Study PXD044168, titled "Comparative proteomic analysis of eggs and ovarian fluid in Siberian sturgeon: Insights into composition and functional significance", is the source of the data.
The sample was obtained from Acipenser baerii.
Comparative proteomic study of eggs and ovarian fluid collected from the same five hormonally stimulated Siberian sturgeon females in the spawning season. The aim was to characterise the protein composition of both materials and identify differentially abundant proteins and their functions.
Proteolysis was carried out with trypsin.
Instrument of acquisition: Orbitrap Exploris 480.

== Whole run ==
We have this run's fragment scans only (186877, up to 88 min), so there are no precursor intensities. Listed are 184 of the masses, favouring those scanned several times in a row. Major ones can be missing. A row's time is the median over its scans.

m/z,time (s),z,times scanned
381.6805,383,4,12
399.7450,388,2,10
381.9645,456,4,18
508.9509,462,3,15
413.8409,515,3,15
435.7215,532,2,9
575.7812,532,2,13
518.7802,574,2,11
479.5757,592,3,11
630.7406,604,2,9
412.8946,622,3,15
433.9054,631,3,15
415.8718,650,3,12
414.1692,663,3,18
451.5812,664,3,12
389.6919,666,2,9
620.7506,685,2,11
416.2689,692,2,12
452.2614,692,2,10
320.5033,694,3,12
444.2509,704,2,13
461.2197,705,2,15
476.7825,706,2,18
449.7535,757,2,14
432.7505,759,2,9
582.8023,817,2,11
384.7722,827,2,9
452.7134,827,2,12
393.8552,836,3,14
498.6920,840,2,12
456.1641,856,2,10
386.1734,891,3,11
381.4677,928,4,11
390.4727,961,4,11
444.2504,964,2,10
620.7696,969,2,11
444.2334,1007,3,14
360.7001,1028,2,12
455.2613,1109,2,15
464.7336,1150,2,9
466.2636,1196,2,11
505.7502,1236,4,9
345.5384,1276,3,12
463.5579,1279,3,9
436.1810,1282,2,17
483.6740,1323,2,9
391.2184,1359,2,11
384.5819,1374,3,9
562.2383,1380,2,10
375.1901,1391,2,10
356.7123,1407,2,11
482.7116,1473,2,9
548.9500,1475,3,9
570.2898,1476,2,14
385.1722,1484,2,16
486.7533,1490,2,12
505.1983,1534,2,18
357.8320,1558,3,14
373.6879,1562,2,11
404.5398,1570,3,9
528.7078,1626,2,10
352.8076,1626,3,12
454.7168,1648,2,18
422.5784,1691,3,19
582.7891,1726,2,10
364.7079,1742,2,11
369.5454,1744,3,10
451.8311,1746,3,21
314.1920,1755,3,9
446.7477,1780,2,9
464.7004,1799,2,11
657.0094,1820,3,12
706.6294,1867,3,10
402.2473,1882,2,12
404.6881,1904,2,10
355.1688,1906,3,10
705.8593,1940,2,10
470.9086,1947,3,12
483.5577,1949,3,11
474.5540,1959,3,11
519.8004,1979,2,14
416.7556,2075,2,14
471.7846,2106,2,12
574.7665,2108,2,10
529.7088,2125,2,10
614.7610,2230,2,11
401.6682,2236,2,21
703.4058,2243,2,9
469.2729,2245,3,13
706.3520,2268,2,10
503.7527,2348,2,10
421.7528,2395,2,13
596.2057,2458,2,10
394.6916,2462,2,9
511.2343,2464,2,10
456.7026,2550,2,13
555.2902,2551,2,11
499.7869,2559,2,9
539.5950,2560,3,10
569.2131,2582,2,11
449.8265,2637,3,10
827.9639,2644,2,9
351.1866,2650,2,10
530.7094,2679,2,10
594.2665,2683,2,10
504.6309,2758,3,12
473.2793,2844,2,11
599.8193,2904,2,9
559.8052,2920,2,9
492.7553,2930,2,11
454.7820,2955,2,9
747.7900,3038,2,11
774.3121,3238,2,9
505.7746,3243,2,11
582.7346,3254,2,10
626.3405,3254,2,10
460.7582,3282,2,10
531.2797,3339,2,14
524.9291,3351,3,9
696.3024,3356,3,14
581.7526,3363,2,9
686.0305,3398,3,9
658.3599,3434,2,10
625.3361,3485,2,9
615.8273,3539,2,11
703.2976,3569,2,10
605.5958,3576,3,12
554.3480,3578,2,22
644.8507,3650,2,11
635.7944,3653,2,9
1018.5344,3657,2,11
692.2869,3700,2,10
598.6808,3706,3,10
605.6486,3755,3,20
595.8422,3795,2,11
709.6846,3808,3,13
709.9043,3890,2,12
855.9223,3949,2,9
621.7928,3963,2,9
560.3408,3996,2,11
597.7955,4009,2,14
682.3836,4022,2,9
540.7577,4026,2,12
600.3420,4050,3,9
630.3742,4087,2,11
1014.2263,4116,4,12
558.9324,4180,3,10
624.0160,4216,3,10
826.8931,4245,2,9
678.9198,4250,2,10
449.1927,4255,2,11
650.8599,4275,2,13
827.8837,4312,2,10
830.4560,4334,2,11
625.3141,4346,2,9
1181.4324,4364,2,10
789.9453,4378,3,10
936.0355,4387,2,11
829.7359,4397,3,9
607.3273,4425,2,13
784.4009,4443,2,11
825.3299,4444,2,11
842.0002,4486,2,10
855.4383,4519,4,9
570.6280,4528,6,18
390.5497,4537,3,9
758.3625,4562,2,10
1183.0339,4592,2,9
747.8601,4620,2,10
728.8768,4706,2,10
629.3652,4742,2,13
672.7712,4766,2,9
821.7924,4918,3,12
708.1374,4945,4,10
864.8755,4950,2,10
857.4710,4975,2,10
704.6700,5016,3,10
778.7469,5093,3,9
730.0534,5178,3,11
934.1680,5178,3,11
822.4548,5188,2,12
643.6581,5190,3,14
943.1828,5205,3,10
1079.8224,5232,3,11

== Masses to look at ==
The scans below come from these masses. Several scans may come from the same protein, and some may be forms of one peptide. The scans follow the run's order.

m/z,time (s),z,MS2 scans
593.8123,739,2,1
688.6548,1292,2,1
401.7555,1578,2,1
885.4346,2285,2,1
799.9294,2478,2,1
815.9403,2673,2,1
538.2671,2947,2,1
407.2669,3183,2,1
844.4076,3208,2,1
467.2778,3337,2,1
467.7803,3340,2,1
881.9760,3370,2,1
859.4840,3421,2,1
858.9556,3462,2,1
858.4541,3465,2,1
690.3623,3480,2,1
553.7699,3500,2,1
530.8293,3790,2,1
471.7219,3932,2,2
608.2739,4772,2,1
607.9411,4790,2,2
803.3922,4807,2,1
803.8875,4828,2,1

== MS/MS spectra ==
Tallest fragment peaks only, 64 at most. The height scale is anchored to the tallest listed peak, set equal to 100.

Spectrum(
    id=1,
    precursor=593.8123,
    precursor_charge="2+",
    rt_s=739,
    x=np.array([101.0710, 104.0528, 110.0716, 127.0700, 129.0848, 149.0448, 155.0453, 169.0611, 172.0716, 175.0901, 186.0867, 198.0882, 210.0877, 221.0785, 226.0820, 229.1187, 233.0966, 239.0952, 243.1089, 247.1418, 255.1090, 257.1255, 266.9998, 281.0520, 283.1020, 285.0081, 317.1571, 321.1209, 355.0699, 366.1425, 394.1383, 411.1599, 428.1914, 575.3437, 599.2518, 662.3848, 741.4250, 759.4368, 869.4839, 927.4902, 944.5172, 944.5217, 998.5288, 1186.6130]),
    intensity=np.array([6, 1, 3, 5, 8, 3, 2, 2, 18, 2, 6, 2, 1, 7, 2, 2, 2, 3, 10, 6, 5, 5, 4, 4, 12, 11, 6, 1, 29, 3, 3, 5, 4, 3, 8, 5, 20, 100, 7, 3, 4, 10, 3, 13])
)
Fragment ions: none
Putative IDs: none found

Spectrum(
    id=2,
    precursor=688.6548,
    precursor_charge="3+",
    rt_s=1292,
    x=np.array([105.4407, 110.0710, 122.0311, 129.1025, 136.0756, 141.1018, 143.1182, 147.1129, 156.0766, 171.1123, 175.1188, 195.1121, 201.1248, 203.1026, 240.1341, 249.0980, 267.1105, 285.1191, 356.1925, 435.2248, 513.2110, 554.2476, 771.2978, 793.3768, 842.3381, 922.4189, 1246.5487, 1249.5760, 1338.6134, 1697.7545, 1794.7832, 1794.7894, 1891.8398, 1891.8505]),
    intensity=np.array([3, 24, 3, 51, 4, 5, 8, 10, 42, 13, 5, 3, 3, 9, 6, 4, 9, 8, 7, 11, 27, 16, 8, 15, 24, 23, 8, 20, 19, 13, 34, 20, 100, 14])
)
Fragment ions: 156.0766 -> y1 | 285.1191 -> y2 | 513.2110 -> y4 | 771.2978 -> y6 | 842.3381 -> y7 | 1338.6134 -> y12 | 1794.7832 -> y16 | 1891.8398 -> y17 | 171.1123 -> b2 | 267.1105 -> y2-H2O | 143.1182 -> a2 | 195.1121 -> int. PP | 240.1341 -> int. PAA | 554.2476 -> int. PPTEE | 110.0710 -> imm. H
Putative IDs:
  VAPPTEEPAAEKAEEPMEH selected as M+2, probability 99%

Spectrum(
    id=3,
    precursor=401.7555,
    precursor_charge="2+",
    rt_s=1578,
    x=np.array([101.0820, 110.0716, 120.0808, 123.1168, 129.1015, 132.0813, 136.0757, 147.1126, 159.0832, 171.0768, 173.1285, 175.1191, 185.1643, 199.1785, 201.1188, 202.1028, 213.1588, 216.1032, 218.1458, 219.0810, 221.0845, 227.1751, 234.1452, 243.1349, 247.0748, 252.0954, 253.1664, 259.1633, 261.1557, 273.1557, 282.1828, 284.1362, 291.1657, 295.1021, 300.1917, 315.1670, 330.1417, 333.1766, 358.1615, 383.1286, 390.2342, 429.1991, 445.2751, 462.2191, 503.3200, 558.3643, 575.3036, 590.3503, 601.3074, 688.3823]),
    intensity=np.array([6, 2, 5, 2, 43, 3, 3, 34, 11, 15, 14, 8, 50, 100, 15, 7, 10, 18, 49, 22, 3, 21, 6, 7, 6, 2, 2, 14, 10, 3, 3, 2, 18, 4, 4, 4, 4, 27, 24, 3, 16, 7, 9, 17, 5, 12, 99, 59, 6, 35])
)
Fragment ions: 147.1126 -> y1 | 234.1452 -> y2 | 291.1657 -> y3 | 390.2342 -> y4 | 503.3200 -> y5 | 590.3503 -> y6 | 213.1588 -> b2 | 300.1917 -> b3 | 129.1015 -> y1-H2O | 273.1557 -> y3-H2O | 282.1828 -> b3-H2O | 185.1643 -> a2
Putative IDs:
  LVSLVGSK, probability 99%

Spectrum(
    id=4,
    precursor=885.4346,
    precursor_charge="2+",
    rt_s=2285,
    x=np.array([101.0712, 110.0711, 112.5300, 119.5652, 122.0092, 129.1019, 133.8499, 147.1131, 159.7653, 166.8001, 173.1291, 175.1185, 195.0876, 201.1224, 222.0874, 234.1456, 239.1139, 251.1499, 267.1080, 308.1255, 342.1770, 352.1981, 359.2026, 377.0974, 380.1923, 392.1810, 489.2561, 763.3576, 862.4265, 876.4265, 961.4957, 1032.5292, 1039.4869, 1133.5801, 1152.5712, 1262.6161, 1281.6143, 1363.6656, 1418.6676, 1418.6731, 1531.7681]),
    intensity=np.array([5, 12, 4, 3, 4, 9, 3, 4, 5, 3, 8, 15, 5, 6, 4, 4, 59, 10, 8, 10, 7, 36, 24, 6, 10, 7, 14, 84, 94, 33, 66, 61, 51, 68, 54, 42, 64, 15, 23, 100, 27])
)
Fragment ions: 175.1185 -> y1 | 876.4265 -> y7 | 1039.4869 -> y8 | 1152.5712 -> y9 | 1281.6143 -> y10 | 1418.6731 -> y11 | 1531.7681 -> y12 | 239.1139 -> b2 | 352.1981 -> b3 | 489.2561 -> b4 | 251.1499 -> int. HL | 267.1080 -> int. HE | 380.1923 -> int. LHE | 101.0712 -> imm. Q | 110.0711 -> imm. H
Putative IDs:
  THLHELYAIQEMER, probability 99%

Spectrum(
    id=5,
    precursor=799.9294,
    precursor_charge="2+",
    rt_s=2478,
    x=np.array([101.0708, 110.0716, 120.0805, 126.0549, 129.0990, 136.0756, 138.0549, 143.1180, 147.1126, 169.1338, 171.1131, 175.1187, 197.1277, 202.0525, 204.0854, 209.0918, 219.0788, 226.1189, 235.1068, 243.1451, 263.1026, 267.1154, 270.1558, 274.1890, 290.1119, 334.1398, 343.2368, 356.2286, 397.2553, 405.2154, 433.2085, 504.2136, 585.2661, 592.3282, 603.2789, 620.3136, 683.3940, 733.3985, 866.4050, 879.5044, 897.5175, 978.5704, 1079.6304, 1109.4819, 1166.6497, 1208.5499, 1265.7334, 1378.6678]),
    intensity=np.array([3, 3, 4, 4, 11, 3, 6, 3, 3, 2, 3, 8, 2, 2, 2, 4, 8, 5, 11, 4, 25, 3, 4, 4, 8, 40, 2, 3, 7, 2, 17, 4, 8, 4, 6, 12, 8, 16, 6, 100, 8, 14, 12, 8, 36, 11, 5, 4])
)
Fragment ions: 147.1126 -> y1 | 397.2553 -> y3 | 879.5044 -> y9 | 978.5704 -> y10 | 1079.6304 -> y11 | 1166.6497 -> y12 | 263.1026 -> b2 | 334.1398 -> b3 | 433.2085 -> b4 | 603.2789 -> b6-H2O | 235.1068 -> a2 | 405.2154 -> a4 | 143.1180 -> int. AV-CO | 169.1338 -> int. VP-CO | 171.1131 -> int. AV | 197.1277 -> int. VP | 110.0716 -> imm. H | 120.0805 -> imm. F
Putative IDs:
  DFAVSTVPVSGAAHLK, probability 99%

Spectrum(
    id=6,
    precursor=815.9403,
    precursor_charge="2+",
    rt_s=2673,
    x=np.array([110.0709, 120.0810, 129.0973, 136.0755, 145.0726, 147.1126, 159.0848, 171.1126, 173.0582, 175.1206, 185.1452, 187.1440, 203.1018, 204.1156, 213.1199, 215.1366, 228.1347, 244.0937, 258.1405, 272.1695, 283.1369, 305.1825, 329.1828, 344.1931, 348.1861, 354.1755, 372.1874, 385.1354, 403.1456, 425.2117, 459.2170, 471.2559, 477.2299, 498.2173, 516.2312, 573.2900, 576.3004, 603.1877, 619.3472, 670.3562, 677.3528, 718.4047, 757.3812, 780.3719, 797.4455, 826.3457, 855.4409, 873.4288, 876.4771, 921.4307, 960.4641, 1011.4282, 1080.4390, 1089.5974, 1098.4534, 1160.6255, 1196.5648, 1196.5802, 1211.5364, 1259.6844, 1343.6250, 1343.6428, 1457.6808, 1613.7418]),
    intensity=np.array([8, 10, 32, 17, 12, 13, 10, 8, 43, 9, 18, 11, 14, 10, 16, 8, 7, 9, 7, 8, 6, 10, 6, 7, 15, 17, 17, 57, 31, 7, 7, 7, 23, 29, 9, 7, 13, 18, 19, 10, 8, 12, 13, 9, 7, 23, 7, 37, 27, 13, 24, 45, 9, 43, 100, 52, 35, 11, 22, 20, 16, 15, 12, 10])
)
Fragment ions: 147.1126 -> y1 | 305.1825 -> y3 | 619.3472 -> y7 | 718.4047 -> y8 | 876.4771 -> y10 | 1089.5974 -> y13 | 1160.6255 -> y14 | 1259.6844 -> y15 | 372.1874 -> b5 | 471.2559 -> b6 | 283.1369 -> b4-H2O | 354.1755 -> b5-H2O | 344.1931 -> a5 | 228.1347 -> int. VAG | 329.1828 -> int. SAVA
Putative IDs:
  GGVSAVAGGVSAVGSAVASK, probability 90%

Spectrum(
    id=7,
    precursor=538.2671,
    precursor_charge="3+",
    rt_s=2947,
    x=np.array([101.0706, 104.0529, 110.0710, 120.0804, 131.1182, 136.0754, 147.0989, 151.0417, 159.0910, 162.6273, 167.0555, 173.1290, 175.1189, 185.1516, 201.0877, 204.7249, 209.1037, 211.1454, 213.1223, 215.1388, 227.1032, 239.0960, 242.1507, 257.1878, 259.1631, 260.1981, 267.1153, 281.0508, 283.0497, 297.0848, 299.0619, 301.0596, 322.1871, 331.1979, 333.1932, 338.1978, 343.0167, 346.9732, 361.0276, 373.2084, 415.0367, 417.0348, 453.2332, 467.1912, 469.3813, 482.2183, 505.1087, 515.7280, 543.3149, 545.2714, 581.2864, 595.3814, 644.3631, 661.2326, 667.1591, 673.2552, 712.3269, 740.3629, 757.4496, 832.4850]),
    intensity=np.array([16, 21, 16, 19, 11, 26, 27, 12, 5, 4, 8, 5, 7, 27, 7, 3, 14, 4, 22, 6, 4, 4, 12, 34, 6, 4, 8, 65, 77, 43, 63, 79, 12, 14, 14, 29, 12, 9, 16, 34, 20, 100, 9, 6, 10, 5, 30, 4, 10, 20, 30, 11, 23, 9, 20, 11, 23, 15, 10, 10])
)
Fragment ions: 333.1932 -> y2 | 545.2714 -> y4 | 209.1037 -> b2 | 322.1871 -> b3 | 581.2864 -> b5 | 712.3269 -> b6 | 101.0706 -> imm. Q | 104.0529 -> imm. M | 110.0710 -> imm. H | 159.0910 -> imm. W
Putative IDs:
  AHIMQMLQNPDWK selected as M+1, probability 75%

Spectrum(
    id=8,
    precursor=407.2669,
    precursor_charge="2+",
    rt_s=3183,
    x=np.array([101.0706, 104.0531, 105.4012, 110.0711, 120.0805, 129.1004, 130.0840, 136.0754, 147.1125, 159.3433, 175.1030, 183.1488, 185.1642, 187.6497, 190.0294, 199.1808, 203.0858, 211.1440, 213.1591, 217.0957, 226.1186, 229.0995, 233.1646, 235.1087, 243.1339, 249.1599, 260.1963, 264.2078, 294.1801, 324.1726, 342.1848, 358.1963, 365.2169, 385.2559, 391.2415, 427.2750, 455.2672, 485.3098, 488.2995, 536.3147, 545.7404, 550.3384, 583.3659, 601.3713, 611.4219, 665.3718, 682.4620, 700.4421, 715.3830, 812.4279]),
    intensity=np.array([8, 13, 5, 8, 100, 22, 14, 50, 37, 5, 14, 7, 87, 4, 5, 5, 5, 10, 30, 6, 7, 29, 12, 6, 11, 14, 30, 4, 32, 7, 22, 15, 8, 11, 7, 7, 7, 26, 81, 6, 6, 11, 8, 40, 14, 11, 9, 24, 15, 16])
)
Fragment ions: 147.1125 -> y1 | 260.1963 -> y2 | 601.3713 -> y5 | 700.4421 -> y6 | 213.1591 -> b2 | 129.1004 -> y1-H2O | 130.0840 -> y1-NH3 | 185.1642 -> a2 | 342.1848 -> int. LPM | 455.2672 -> int. LPMI | 104.0531 -> imm. M
Putative IDs:
  IVLPMIK, probability 99%

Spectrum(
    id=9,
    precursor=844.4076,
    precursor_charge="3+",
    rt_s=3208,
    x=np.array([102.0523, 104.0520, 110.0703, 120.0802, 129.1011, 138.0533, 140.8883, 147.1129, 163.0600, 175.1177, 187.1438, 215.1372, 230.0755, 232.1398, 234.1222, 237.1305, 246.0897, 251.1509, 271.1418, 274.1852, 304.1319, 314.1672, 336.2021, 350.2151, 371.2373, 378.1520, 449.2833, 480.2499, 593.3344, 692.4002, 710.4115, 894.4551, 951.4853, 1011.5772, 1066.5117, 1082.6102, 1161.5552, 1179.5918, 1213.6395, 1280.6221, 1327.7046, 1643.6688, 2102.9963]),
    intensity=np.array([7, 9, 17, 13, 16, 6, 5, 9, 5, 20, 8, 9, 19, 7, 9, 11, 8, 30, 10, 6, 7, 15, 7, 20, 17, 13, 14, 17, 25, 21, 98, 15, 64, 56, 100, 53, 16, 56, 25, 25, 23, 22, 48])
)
Fragment ions: 175.1177 -> y1 | 232.1398 -> y2 | 480.2499 -> y4 | 593.3344 -> y5 | 692.4002 -> y6 | 894.4551 -> y8 | 951.4853 -> y9 | 1066.5117 -> y10 | 1179.5918 -> y11 | 1280.6221 -> y12 | 251.1509 -> b2 | 350.2151 -> b3 | 449.2833 -> b4 | 187.1438 -> int. TL-CO | 215.1372 -> int. TL | 237.1305 -> int. HV | 336.2021 -> int. HVV | 110.0703 -> imm. H | 120.0802 -> imm. F
Putative IDs:
  LHVVEGADDENATLDGSDVLFTGR selected as M+1, probability 98%

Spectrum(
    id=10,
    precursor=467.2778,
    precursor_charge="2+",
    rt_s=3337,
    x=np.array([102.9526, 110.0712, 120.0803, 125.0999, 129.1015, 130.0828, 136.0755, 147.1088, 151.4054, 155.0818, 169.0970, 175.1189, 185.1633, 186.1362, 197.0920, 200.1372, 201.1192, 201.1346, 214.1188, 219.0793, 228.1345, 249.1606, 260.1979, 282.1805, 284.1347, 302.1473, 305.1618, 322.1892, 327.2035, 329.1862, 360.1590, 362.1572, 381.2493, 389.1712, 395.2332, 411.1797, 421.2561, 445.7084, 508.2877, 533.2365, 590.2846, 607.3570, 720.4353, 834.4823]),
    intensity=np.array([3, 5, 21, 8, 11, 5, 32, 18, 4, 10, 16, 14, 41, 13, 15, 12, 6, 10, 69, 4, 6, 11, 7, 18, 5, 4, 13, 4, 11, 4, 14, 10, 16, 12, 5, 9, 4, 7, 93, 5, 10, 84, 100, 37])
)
Fragment ions: 175.1189 -> y1 | 322.1892 -> y2 | 421.2561 -> y3 | 508.2877 -> y4 | 607.3570 -> y5 | 720.4353 -> y6 | 834.4823 -> y7 | 214.1188 -> b2 | 327.2035 -> b3 | 305.1618 -> y2-NH3 | 197.0920 -> b2-NH3 | 228.1345 -> int. NL | 120.0803 -> imm. F
Putative IDs:
  VNLVSVFR, probability 99%

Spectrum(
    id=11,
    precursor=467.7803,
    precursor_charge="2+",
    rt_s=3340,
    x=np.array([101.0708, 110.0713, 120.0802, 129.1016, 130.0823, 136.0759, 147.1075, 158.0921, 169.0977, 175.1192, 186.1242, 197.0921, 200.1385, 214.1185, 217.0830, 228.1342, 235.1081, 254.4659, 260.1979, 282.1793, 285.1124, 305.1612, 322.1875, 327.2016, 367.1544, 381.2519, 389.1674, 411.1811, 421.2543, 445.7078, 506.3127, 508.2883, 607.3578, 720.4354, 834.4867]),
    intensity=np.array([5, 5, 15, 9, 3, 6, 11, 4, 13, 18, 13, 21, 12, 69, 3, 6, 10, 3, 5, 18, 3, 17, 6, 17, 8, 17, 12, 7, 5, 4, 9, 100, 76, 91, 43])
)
Fragment ions: 175.1192 -> y1 | 322.1875 -> y2 | 421.2543 -> y3 | 508.2883 -> y4 | 607.3578 -> y5 | 720.4354 -> y6 | 834.4867 -> y7 | 214.1185 -> b2 | 327.2016 -> b3 | 158.0921 -> y1-NH3 | 305.1612 -> y2-NH3 | 197.0921 -> b2-NH3 | 186.1242 -> a2 | 200.1385 -> int. NL-CO | 228.1342 -> int. NL | 120.0802 -> imm. F
Putative IDs:
  VNLVSVFR selected as M+1, probability 99%

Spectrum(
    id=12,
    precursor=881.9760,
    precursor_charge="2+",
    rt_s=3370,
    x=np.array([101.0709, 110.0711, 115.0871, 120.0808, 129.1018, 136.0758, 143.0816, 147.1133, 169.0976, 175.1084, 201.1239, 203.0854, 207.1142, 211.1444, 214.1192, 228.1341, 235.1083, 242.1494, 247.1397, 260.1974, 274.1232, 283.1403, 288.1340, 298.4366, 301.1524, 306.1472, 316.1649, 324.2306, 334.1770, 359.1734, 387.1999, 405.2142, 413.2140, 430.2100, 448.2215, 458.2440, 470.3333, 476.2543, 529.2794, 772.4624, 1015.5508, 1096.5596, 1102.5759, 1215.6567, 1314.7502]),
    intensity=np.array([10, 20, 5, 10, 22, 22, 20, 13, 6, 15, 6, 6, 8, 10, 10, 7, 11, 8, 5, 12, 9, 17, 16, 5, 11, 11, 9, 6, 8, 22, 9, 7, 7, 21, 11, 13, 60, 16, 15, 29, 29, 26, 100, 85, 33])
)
Fragment ions: 147.1133 -> y1 | 260.1974 -> y2 | 470.3333 -> y4 | 772.4624 -> y7 | 1015.5508 -> y9 | 1102.5759 -> y10 | 1215.6567 -> y11 | 1314.7502 -> y12 | 143.0816 -> b2 | 214.1192 -> b3 | 301.1524 -> b4 | 448.2215 -> b5 | 129.1018 -> y1-H2O | 283.1403 -> b4-H2O | 430.2100 -> b5-H2O | 529.2794 -> b6-H2O | 115.0871 -> a2 | 201.1239 -> int. LS | 207.1142 -> int. SF-CO | 211.1444 -> int. PL | 235.1083 -> int. SF | 288.1340 -> int. ASF-H2O | 306.1472 -> int. ASF | 316.1649 -> int. SFV-H2O | 324.2306 -> int. PLL | 334.1770 -> int. SFV | 405.2142 -> int. ASFV | 120.0808 -> imm. F
Putative IDs:
  AAASFVLSNESNTPLLK selected as M+1, probability 99%

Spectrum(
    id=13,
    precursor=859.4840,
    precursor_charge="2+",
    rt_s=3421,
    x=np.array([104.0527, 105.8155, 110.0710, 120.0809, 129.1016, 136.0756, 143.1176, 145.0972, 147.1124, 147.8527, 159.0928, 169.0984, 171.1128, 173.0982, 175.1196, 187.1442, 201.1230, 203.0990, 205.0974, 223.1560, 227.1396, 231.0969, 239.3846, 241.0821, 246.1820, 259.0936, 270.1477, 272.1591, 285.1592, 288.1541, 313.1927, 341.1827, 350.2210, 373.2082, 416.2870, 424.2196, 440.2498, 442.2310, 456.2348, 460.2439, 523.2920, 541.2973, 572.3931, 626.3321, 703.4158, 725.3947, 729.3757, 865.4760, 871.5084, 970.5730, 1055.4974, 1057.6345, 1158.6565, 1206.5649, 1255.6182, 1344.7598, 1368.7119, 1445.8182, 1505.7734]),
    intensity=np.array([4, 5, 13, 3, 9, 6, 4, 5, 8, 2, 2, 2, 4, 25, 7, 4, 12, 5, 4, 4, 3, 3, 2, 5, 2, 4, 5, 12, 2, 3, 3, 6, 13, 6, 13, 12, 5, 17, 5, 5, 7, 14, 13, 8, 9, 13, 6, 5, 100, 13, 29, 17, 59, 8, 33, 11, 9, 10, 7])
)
Fragment ions: 147.1124 -> y1 | 246.1820 -> y2 | 416.2870 -> y4 | 703.4158 -> y7 | 871.5084 -> y9 | 970.5730 -> y10 | 1158.6565 -> y12 | 1344.7598 -> y14 | 1445.8182 -> y15 | 272.1591 -> b3 | 373.2082 -> b4 | 460.2439 -> b5 | 129.1016 -> y1-H2O | 442.2310 -> b5-H2O | 541.2973 -> b6-H2O | 729.3757 -> b8-H2O | 145.0972 -> a2 | 143.1176 -> int. AV-CO | 169.0984 -> int. PA | 171.1128 -> int. AV | 201.1230 -> int. VT | 270.1477 -> int. VTS-H2O | 288.1541 -> int. VTS | 104.0527 -> imm. M
Putative IDs:
  TAVTSVTSVPAMGVGLVK selected as M+1, probability 99%

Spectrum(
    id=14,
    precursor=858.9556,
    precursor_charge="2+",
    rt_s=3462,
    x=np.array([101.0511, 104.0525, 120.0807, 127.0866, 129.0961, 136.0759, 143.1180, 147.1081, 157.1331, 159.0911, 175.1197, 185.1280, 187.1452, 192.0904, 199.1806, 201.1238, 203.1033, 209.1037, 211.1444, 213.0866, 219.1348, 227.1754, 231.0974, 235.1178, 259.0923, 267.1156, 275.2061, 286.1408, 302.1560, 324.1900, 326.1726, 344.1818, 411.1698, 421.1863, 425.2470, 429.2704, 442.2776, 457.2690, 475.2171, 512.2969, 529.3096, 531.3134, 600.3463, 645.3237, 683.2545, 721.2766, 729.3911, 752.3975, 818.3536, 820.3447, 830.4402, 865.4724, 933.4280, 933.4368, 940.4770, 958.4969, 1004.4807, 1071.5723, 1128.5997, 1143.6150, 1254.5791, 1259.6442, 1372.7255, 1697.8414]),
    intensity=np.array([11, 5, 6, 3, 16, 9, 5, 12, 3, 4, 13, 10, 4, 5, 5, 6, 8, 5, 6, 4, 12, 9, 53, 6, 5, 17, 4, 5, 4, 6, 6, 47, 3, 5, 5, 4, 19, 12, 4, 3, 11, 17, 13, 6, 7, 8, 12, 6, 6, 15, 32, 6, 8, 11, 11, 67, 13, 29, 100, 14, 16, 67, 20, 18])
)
Fragment ions: 175.1197 -> y1 | 442.2776 -> y4 | 529.3096 -> y5 | 600.3463 -> y6 | 729.3911 -> y7 | 830.4402 -> y8 | 958.4969 -> y9 | 1071.5723 -> y10 | 1128.5997 -> y11 | 1259.6442 -> y12 | 1372.7255 -> y13 | 231.0974 -> b2 | 344.1818 -> b3 | 457.2690 -> b4 | 645.3237 -> b6 | 425.2470 -> y4-NH3 | 940.4770 -> y9-H2O | 213.0866 -> b2-H2O | 326.1726 -> b3-H2O | 203.1033 -> a2 | 429.2704 -> a4 | 199.1806 -> int. LL-CO | 227.1754 -> int. LL | 302.1560 -> int. LMG | 104.0525 -> imm. M
Putative IDs:
  TELLMGIQTEASPGIR selected as M+1, probability 99%

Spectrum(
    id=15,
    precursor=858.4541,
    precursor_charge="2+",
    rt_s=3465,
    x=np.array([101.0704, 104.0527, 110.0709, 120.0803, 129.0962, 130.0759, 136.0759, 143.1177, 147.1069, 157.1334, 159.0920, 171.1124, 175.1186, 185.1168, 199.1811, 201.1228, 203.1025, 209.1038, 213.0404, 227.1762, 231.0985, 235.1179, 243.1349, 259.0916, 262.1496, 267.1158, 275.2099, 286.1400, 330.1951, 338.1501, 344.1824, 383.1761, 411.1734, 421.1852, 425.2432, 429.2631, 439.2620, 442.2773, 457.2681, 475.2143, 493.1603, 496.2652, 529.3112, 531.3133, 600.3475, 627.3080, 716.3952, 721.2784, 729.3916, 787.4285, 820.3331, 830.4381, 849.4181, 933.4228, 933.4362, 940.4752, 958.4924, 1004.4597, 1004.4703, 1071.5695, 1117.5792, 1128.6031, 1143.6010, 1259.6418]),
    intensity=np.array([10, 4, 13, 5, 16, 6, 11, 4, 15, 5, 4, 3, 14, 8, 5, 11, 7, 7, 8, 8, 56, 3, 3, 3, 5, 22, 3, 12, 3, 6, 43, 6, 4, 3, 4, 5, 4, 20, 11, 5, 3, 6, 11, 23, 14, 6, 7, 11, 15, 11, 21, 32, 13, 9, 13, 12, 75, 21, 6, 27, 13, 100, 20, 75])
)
Fragment ions: 175.1186 -> y1 | 442.2773 -> y4 | 529.3112 -> y5 | 600.3475 -> y6 | 729.3916 -> y7 | 830.4381 -> y8 | 958.4924 -> y9 | 1071.5695 -> y10 | 1128.6031 -> y11 | 1259.6418 -> y12 | 231.0985 -> b2 | 344.1824 -> b3 | 457.2681 -> b4 | 940.4752 -> y9-H2O | 439.2620 -> b4-H2O | 203.1025 -> a2 | 143.1177 -> int. GI-CO | 171.1124 -> int. GI | 199.1811 -> int. LL-CO | 227.1762 -> int. LL | 243.1349 -> int. EL | 101.0704 -> imm. Q | 104.0527 -> imm. M
Putative IDs:
  TELLMGIQTEASPGIR, probability 99%

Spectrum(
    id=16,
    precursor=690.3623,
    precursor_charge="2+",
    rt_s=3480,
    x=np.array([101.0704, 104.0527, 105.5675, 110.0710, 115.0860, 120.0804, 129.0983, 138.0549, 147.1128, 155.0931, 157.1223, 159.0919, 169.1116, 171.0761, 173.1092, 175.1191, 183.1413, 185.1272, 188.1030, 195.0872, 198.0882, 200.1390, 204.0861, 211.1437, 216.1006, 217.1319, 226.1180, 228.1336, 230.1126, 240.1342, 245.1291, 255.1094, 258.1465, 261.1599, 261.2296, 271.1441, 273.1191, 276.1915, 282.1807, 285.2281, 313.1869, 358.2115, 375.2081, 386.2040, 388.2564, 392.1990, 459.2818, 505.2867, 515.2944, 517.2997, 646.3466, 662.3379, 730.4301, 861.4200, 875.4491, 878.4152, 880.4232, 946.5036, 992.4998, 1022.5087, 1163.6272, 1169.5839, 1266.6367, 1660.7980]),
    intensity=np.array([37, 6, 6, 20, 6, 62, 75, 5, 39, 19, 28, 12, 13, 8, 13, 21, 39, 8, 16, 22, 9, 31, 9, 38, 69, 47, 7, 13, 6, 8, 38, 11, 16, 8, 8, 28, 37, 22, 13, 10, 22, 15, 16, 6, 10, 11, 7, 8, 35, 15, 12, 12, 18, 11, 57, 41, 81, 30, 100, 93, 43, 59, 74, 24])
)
Fragment ions: 147.1128 -> y1 | 388.2564 -> y3 | 517.2997 -> y4 | 646.3466 -> y5 | 875.4491 -> y7 | 1022.5087 -> y8 | 1169.5839 -> y9 | 1266.6367 -> y10 | 211.1437 -> b2 | 358.2115 -> b3 | 505.2867 -> b4 | 258.1465 -> y2-NH3 | 392.1990 -> int. PFF | 101.0704 -> imm. Q | 120.0804 -> imm. F
Putative IDs:
  LPFFTQEELQK, probability 99%

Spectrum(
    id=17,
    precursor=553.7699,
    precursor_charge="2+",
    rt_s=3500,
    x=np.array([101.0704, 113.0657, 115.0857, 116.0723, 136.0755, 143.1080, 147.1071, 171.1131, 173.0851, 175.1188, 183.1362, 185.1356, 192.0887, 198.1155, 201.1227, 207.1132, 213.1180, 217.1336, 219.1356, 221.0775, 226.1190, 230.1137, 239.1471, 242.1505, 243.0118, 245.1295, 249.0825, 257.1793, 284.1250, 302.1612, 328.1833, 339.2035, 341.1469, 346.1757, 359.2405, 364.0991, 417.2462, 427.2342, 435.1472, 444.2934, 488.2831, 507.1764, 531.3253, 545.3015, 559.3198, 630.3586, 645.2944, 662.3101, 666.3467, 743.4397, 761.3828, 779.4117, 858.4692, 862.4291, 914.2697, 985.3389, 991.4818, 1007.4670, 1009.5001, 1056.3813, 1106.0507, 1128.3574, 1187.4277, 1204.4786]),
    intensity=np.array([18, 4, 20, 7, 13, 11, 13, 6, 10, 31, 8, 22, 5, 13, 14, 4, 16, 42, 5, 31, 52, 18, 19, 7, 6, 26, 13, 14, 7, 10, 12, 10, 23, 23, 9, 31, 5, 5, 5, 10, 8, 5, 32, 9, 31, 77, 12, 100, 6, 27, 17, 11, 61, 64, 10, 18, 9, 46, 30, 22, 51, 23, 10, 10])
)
Fragment ions: 175.1188 -> y1 | 359.2405 -> y3 | 488.2831 -> y4 | 559.3198 -> y5 | 630.3586 -> y6 | 743.4397 -> y7 | 858.4692 -> y8 | 1007.4670 -> y9 | 364.0991 -> b3 | 221.0775 -> a2
Putative IDs:
  VC(+45.99)DIAAELAR, probability 99%

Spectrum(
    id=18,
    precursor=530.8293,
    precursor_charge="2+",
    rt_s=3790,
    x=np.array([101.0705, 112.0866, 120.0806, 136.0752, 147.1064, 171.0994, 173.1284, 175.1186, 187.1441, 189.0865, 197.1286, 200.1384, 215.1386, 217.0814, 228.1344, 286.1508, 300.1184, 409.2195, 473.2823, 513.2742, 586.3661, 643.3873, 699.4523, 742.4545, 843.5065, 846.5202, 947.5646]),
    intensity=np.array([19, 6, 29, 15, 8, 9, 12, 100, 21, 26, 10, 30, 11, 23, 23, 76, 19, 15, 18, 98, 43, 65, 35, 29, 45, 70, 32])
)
Fragment ions: 175.1186 -> y1 | 473.2823 -> y4 | 586.3661 -> y5 | 699.4523 -> y6 | 846.5202 -> y7 | 947.5646 -> y8 | 215.1386 -> b2 | 197.1286 -> b2-H2O | 187.1441 -> a2 | 101.0705 -> imm. Q | 112.0866 -> imm. R-NH3 | 120.0806 -> imm. F
Putative IDs:
  ITFLLQAVR, probability 99%

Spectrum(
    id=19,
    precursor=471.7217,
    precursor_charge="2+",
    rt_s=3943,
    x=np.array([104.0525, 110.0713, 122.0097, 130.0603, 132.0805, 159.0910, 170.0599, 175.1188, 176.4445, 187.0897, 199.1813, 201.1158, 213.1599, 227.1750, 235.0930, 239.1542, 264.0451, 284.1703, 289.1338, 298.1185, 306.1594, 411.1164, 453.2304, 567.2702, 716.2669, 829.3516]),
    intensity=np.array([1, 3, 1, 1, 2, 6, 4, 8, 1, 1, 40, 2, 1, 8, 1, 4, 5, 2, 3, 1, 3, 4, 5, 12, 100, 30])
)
Fragment ions: 175.1188 -> y1 | 306.1594 -> y2 | 453.2304 -> y3 | 567.2702 -> y4 | 716.2669 -> y5 | 829.3516 -> y6 | 227.1750 -> b2 | 289.1338 -> y2-NH3 | 199.1813 -> a2 | 264.0451 -> int. C(+45.99)N | 411.1164 -> int. C(+45.99)NF | 104.0525 -> imm. M
Putative IDs:
  LLC(+45.99)NFMR, probability 99%

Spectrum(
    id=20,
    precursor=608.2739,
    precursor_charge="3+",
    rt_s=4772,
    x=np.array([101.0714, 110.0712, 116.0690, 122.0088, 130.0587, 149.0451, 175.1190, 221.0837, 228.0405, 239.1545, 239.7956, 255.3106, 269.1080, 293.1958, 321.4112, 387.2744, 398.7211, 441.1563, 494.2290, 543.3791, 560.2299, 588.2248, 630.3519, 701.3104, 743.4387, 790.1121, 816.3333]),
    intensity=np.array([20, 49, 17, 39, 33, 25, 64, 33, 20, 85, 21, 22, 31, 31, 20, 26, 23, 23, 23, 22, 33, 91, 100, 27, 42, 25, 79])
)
Fragment ions: 175.1190 -> y1 | 387.2744 -> y3 | 630.3519 -> y5 | 743.4387 -> y6 | 269.1080 -> b2 | 441.1563 -> b4 | 221.0837 -> b4++ | 588.2248 -> b5 | 701.3104 -> b6 | 816.3333 -> b7 | 560.2299 -> a5 | 110.0712 -> imm. H
Putative IDs:
  HMDGFLDC(+45.99)NLNELVR selected as M+1, probability 98%

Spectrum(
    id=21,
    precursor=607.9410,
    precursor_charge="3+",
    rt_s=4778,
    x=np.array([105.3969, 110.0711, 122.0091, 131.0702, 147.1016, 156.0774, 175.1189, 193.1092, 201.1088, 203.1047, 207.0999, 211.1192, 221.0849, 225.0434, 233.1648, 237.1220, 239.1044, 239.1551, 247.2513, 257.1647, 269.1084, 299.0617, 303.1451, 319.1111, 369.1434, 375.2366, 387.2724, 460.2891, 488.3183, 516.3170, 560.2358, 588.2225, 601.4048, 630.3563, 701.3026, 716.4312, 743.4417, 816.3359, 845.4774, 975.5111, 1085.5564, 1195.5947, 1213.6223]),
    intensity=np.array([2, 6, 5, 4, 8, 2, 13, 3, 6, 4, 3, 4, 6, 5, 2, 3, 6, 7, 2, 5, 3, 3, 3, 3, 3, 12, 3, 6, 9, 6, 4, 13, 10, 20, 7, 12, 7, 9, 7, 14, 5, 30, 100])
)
Fragment ions: 175.1189 -> y1 | 387.2724 -> y3 | 516.3170 -> y4 | 630.3563 -> y5 | 743.4417 -> y6 | 269.1084 -> b2 | 221.0849 -> b4++ | 588.2225 -> b5 | 701.3026 -> b6 | 816.3359 -> b7 | 257.1647 -> y2-NH3 | 110.0711 -> imm. H
Putative IDs:
  HMDGFLDC(+45.99)NLNELVR, probability 99%

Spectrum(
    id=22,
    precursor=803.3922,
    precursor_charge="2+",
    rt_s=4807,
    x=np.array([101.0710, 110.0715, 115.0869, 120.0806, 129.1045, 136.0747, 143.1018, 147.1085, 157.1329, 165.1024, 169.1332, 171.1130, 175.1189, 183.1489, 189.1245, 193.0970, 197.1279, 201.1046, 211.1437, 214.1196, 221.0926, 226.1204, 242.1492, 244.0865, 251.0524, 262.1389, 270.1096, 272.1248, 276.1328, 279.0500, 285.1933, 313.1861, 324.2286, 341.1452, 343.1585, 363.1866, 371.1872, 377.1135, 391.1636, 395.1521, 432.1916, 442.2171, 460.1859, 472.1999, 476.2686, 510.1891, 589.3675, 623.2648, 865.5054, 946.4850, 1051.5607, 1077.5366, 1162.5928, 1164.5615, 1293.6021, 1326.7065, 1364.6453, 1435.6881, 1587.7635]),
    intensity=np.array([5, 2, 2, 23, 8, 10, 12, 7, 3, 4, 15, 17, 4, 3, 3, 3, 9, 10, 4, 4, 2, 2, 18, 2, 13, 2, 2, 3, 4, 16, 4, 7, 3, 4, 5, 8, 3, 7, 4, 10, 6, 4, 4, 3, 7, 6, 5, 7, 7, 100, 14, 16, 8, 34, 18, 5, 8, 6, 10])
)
Fragment ions: 175.1189 -> y1 | 395.1521 -> y3 | 510.1891 -> y4 | 623.2648 -> y5 | 946.4850 -> y8 | 1077.5366 -> y9 | 1164.5615 -> y10 | 1293.6021 -> y11 | 1364.6453 -> y12 | 1435.6881 -> y13 | 171.1130 -> b2 | 242.1492 -> b3 | 313.1861 -> b4 | 285.1933 -> a4 | 183.1489 -> int. PL-CO | 211.1437 -> int. PL | 214.1196 -> int. AAA | 272.1248 -> int. AAE | 324.2286 -> int. PLL
Putative IDs:
  VAAAESMPLLLDC(+45.99)AR, probability 99%

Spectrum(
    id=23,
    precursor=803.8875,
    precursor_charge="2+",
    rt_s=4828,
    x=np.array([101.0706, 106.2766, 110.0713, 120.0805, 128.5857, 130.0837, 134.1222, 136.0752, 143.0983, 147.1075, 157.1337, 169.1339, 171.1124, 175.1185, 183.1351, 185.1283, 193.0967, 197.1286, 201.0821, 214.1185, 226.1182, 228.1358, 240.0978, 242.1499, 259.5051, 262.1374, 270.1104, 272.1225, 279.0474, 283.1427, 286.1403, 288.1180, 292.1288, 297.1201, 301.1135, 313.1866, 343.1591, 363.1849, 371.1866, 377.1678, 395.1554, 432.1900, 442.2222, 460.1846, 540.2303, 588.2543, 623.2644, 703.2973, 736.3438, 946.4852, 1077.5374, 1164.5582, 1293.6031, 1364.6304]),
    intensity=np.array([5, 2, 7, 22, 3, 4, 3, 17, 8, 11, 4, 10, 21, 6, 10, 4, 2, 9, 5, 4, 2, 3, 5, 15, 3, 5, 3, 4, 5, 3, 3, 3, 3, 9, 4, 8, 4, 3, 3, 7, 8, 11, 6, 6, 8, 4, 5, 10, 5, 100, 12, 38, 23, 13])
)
Fragment ions: 175.1185 -> y1 | 395.1554 -> y3 | 623.2644 -> y5 | 736.3438 -> y6 | 946.4852 -> y8 | 1077.5374 -> y9 | 1164.5582 -> y10 | 1293.6031 -> y11 | 1364.6304 -> y12 | 171.1124 -> b2 | 242.1499 -> b3 | 313.1866 -> b4 | 442.2222 -> b5 | 214.1185 -> int. AAA | 270.1104 -> int. AES-H2O | 272.1225 -> int. AAE | 288.1180 -> int. AES | 343.1591 -> int. AAAE
Putative IDs:
  VAAAESMPLLLDC(+45.99)AR selected as M+1, probability 90%

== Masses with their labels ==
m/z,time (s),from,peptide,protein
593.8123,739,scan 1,not assigned,-
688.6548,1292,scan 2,VAPPTEEPAAEKAEEPMEH selected as M+2,a variant or close relative of PSMA1
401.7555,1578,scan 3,LVSLVGSK,a variant or close relative of PSMA1
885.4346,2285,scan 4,THLHELYAIQEMER,ube2c
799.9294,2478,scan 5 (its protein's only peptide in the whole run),DFAVSTVPVSGAAHLK,DDAH1 (rests on one peptide)
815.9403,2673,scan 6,GGVSAVAGGVSAVGSAVASK,a variant or close relative of Transmembrane protein 263 (A0A444U1A6)
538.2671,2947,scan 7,AHIMQMLQNPDWK selected as M+1 (uncertain),"IPO5, if the peptide is right"
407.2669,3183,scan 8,IVLPMIK,IPO5
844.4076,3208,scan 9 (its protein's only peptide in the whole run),LHVVEGADDENATLDGSDVLFTGR selected as M+1,DDAH1 (rests on one peptide)
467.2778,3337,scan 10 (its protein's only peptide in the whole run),VNLVSVFR,NDUFB1 (rests on one peptide)
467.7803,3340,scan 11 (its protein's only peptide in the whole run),VNLVSVFR selected as M+1,NDUFB1 (rests on one peptide)
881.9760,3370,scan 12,AAASFVLSNESNTPLLK selected as M+1,IPO5
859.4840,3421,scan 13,TAVTSVTSVPAMGVGLVK selected as M+1,Transmembrane protein 263 (A0A444U1A6)
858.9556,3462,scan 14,TELLMGIQTEASPGIR selected as M+1,IPO5
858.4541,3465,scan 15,TELLMGIQTEASPGIR,IPO5
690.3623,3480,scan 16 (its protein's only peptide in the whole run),LPFFTQEELQK,Bucky ball (A0A444U3K0) (rests on one peptide)
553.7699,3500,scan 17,VC(+45.99)DIAAELAR,IPO5
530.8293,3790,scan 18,ITFLLQAVR,IPO5
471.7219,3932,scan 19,LLC(+45.99)NFMR,PSMA1
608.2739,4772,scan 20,HMDGFLDC(+45.99)NLNELVR selected as M+1,PSMA1
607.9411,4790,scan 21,HMDGFLDC(+45.99)NLNELVR,PSMA1
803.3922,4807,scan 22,VAAAESMPLLLDC(+45.99)AR,IPO5
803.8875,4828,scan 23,VAAAESMPLLLDC(+45.99)AR selected as M+1,IPO5

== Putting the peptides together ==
- Scans 2, 3, 19, 20 and 21: 4 peptides of Proteasome subunit alpha type (PSMA1, A0AAD8D371, Acipenser oxyrinchus) or of its close relatives.
- Scans 5 and 9: 2 peptides of N(G),N(G)-dimethylarginine dimethylaminohydrolase 1-like (DDAH1, A0AAD8FSM3, Acipenser oxyrinchus). These scans cover residues 111-134 and 158-173 of its 283 residues.
- Scans 6 and 13: 2 peptides of Transmembrane protein 263 (EOD39_9235, A0A444U1A6, Acipenser ruthenus) or of its close relatives.
- Scans 8, 12, 14, 15, 17, 18, 22 and 23: 6 peptides of Importin-5 (IPO5, A0AAD8G988, Acipenser oxyrinchus). These scans cover residues 38-46, 87-102, 105-114, 192-208, 350-356 and 717-731 of its 1093 residues. Scan 7 may belong here too.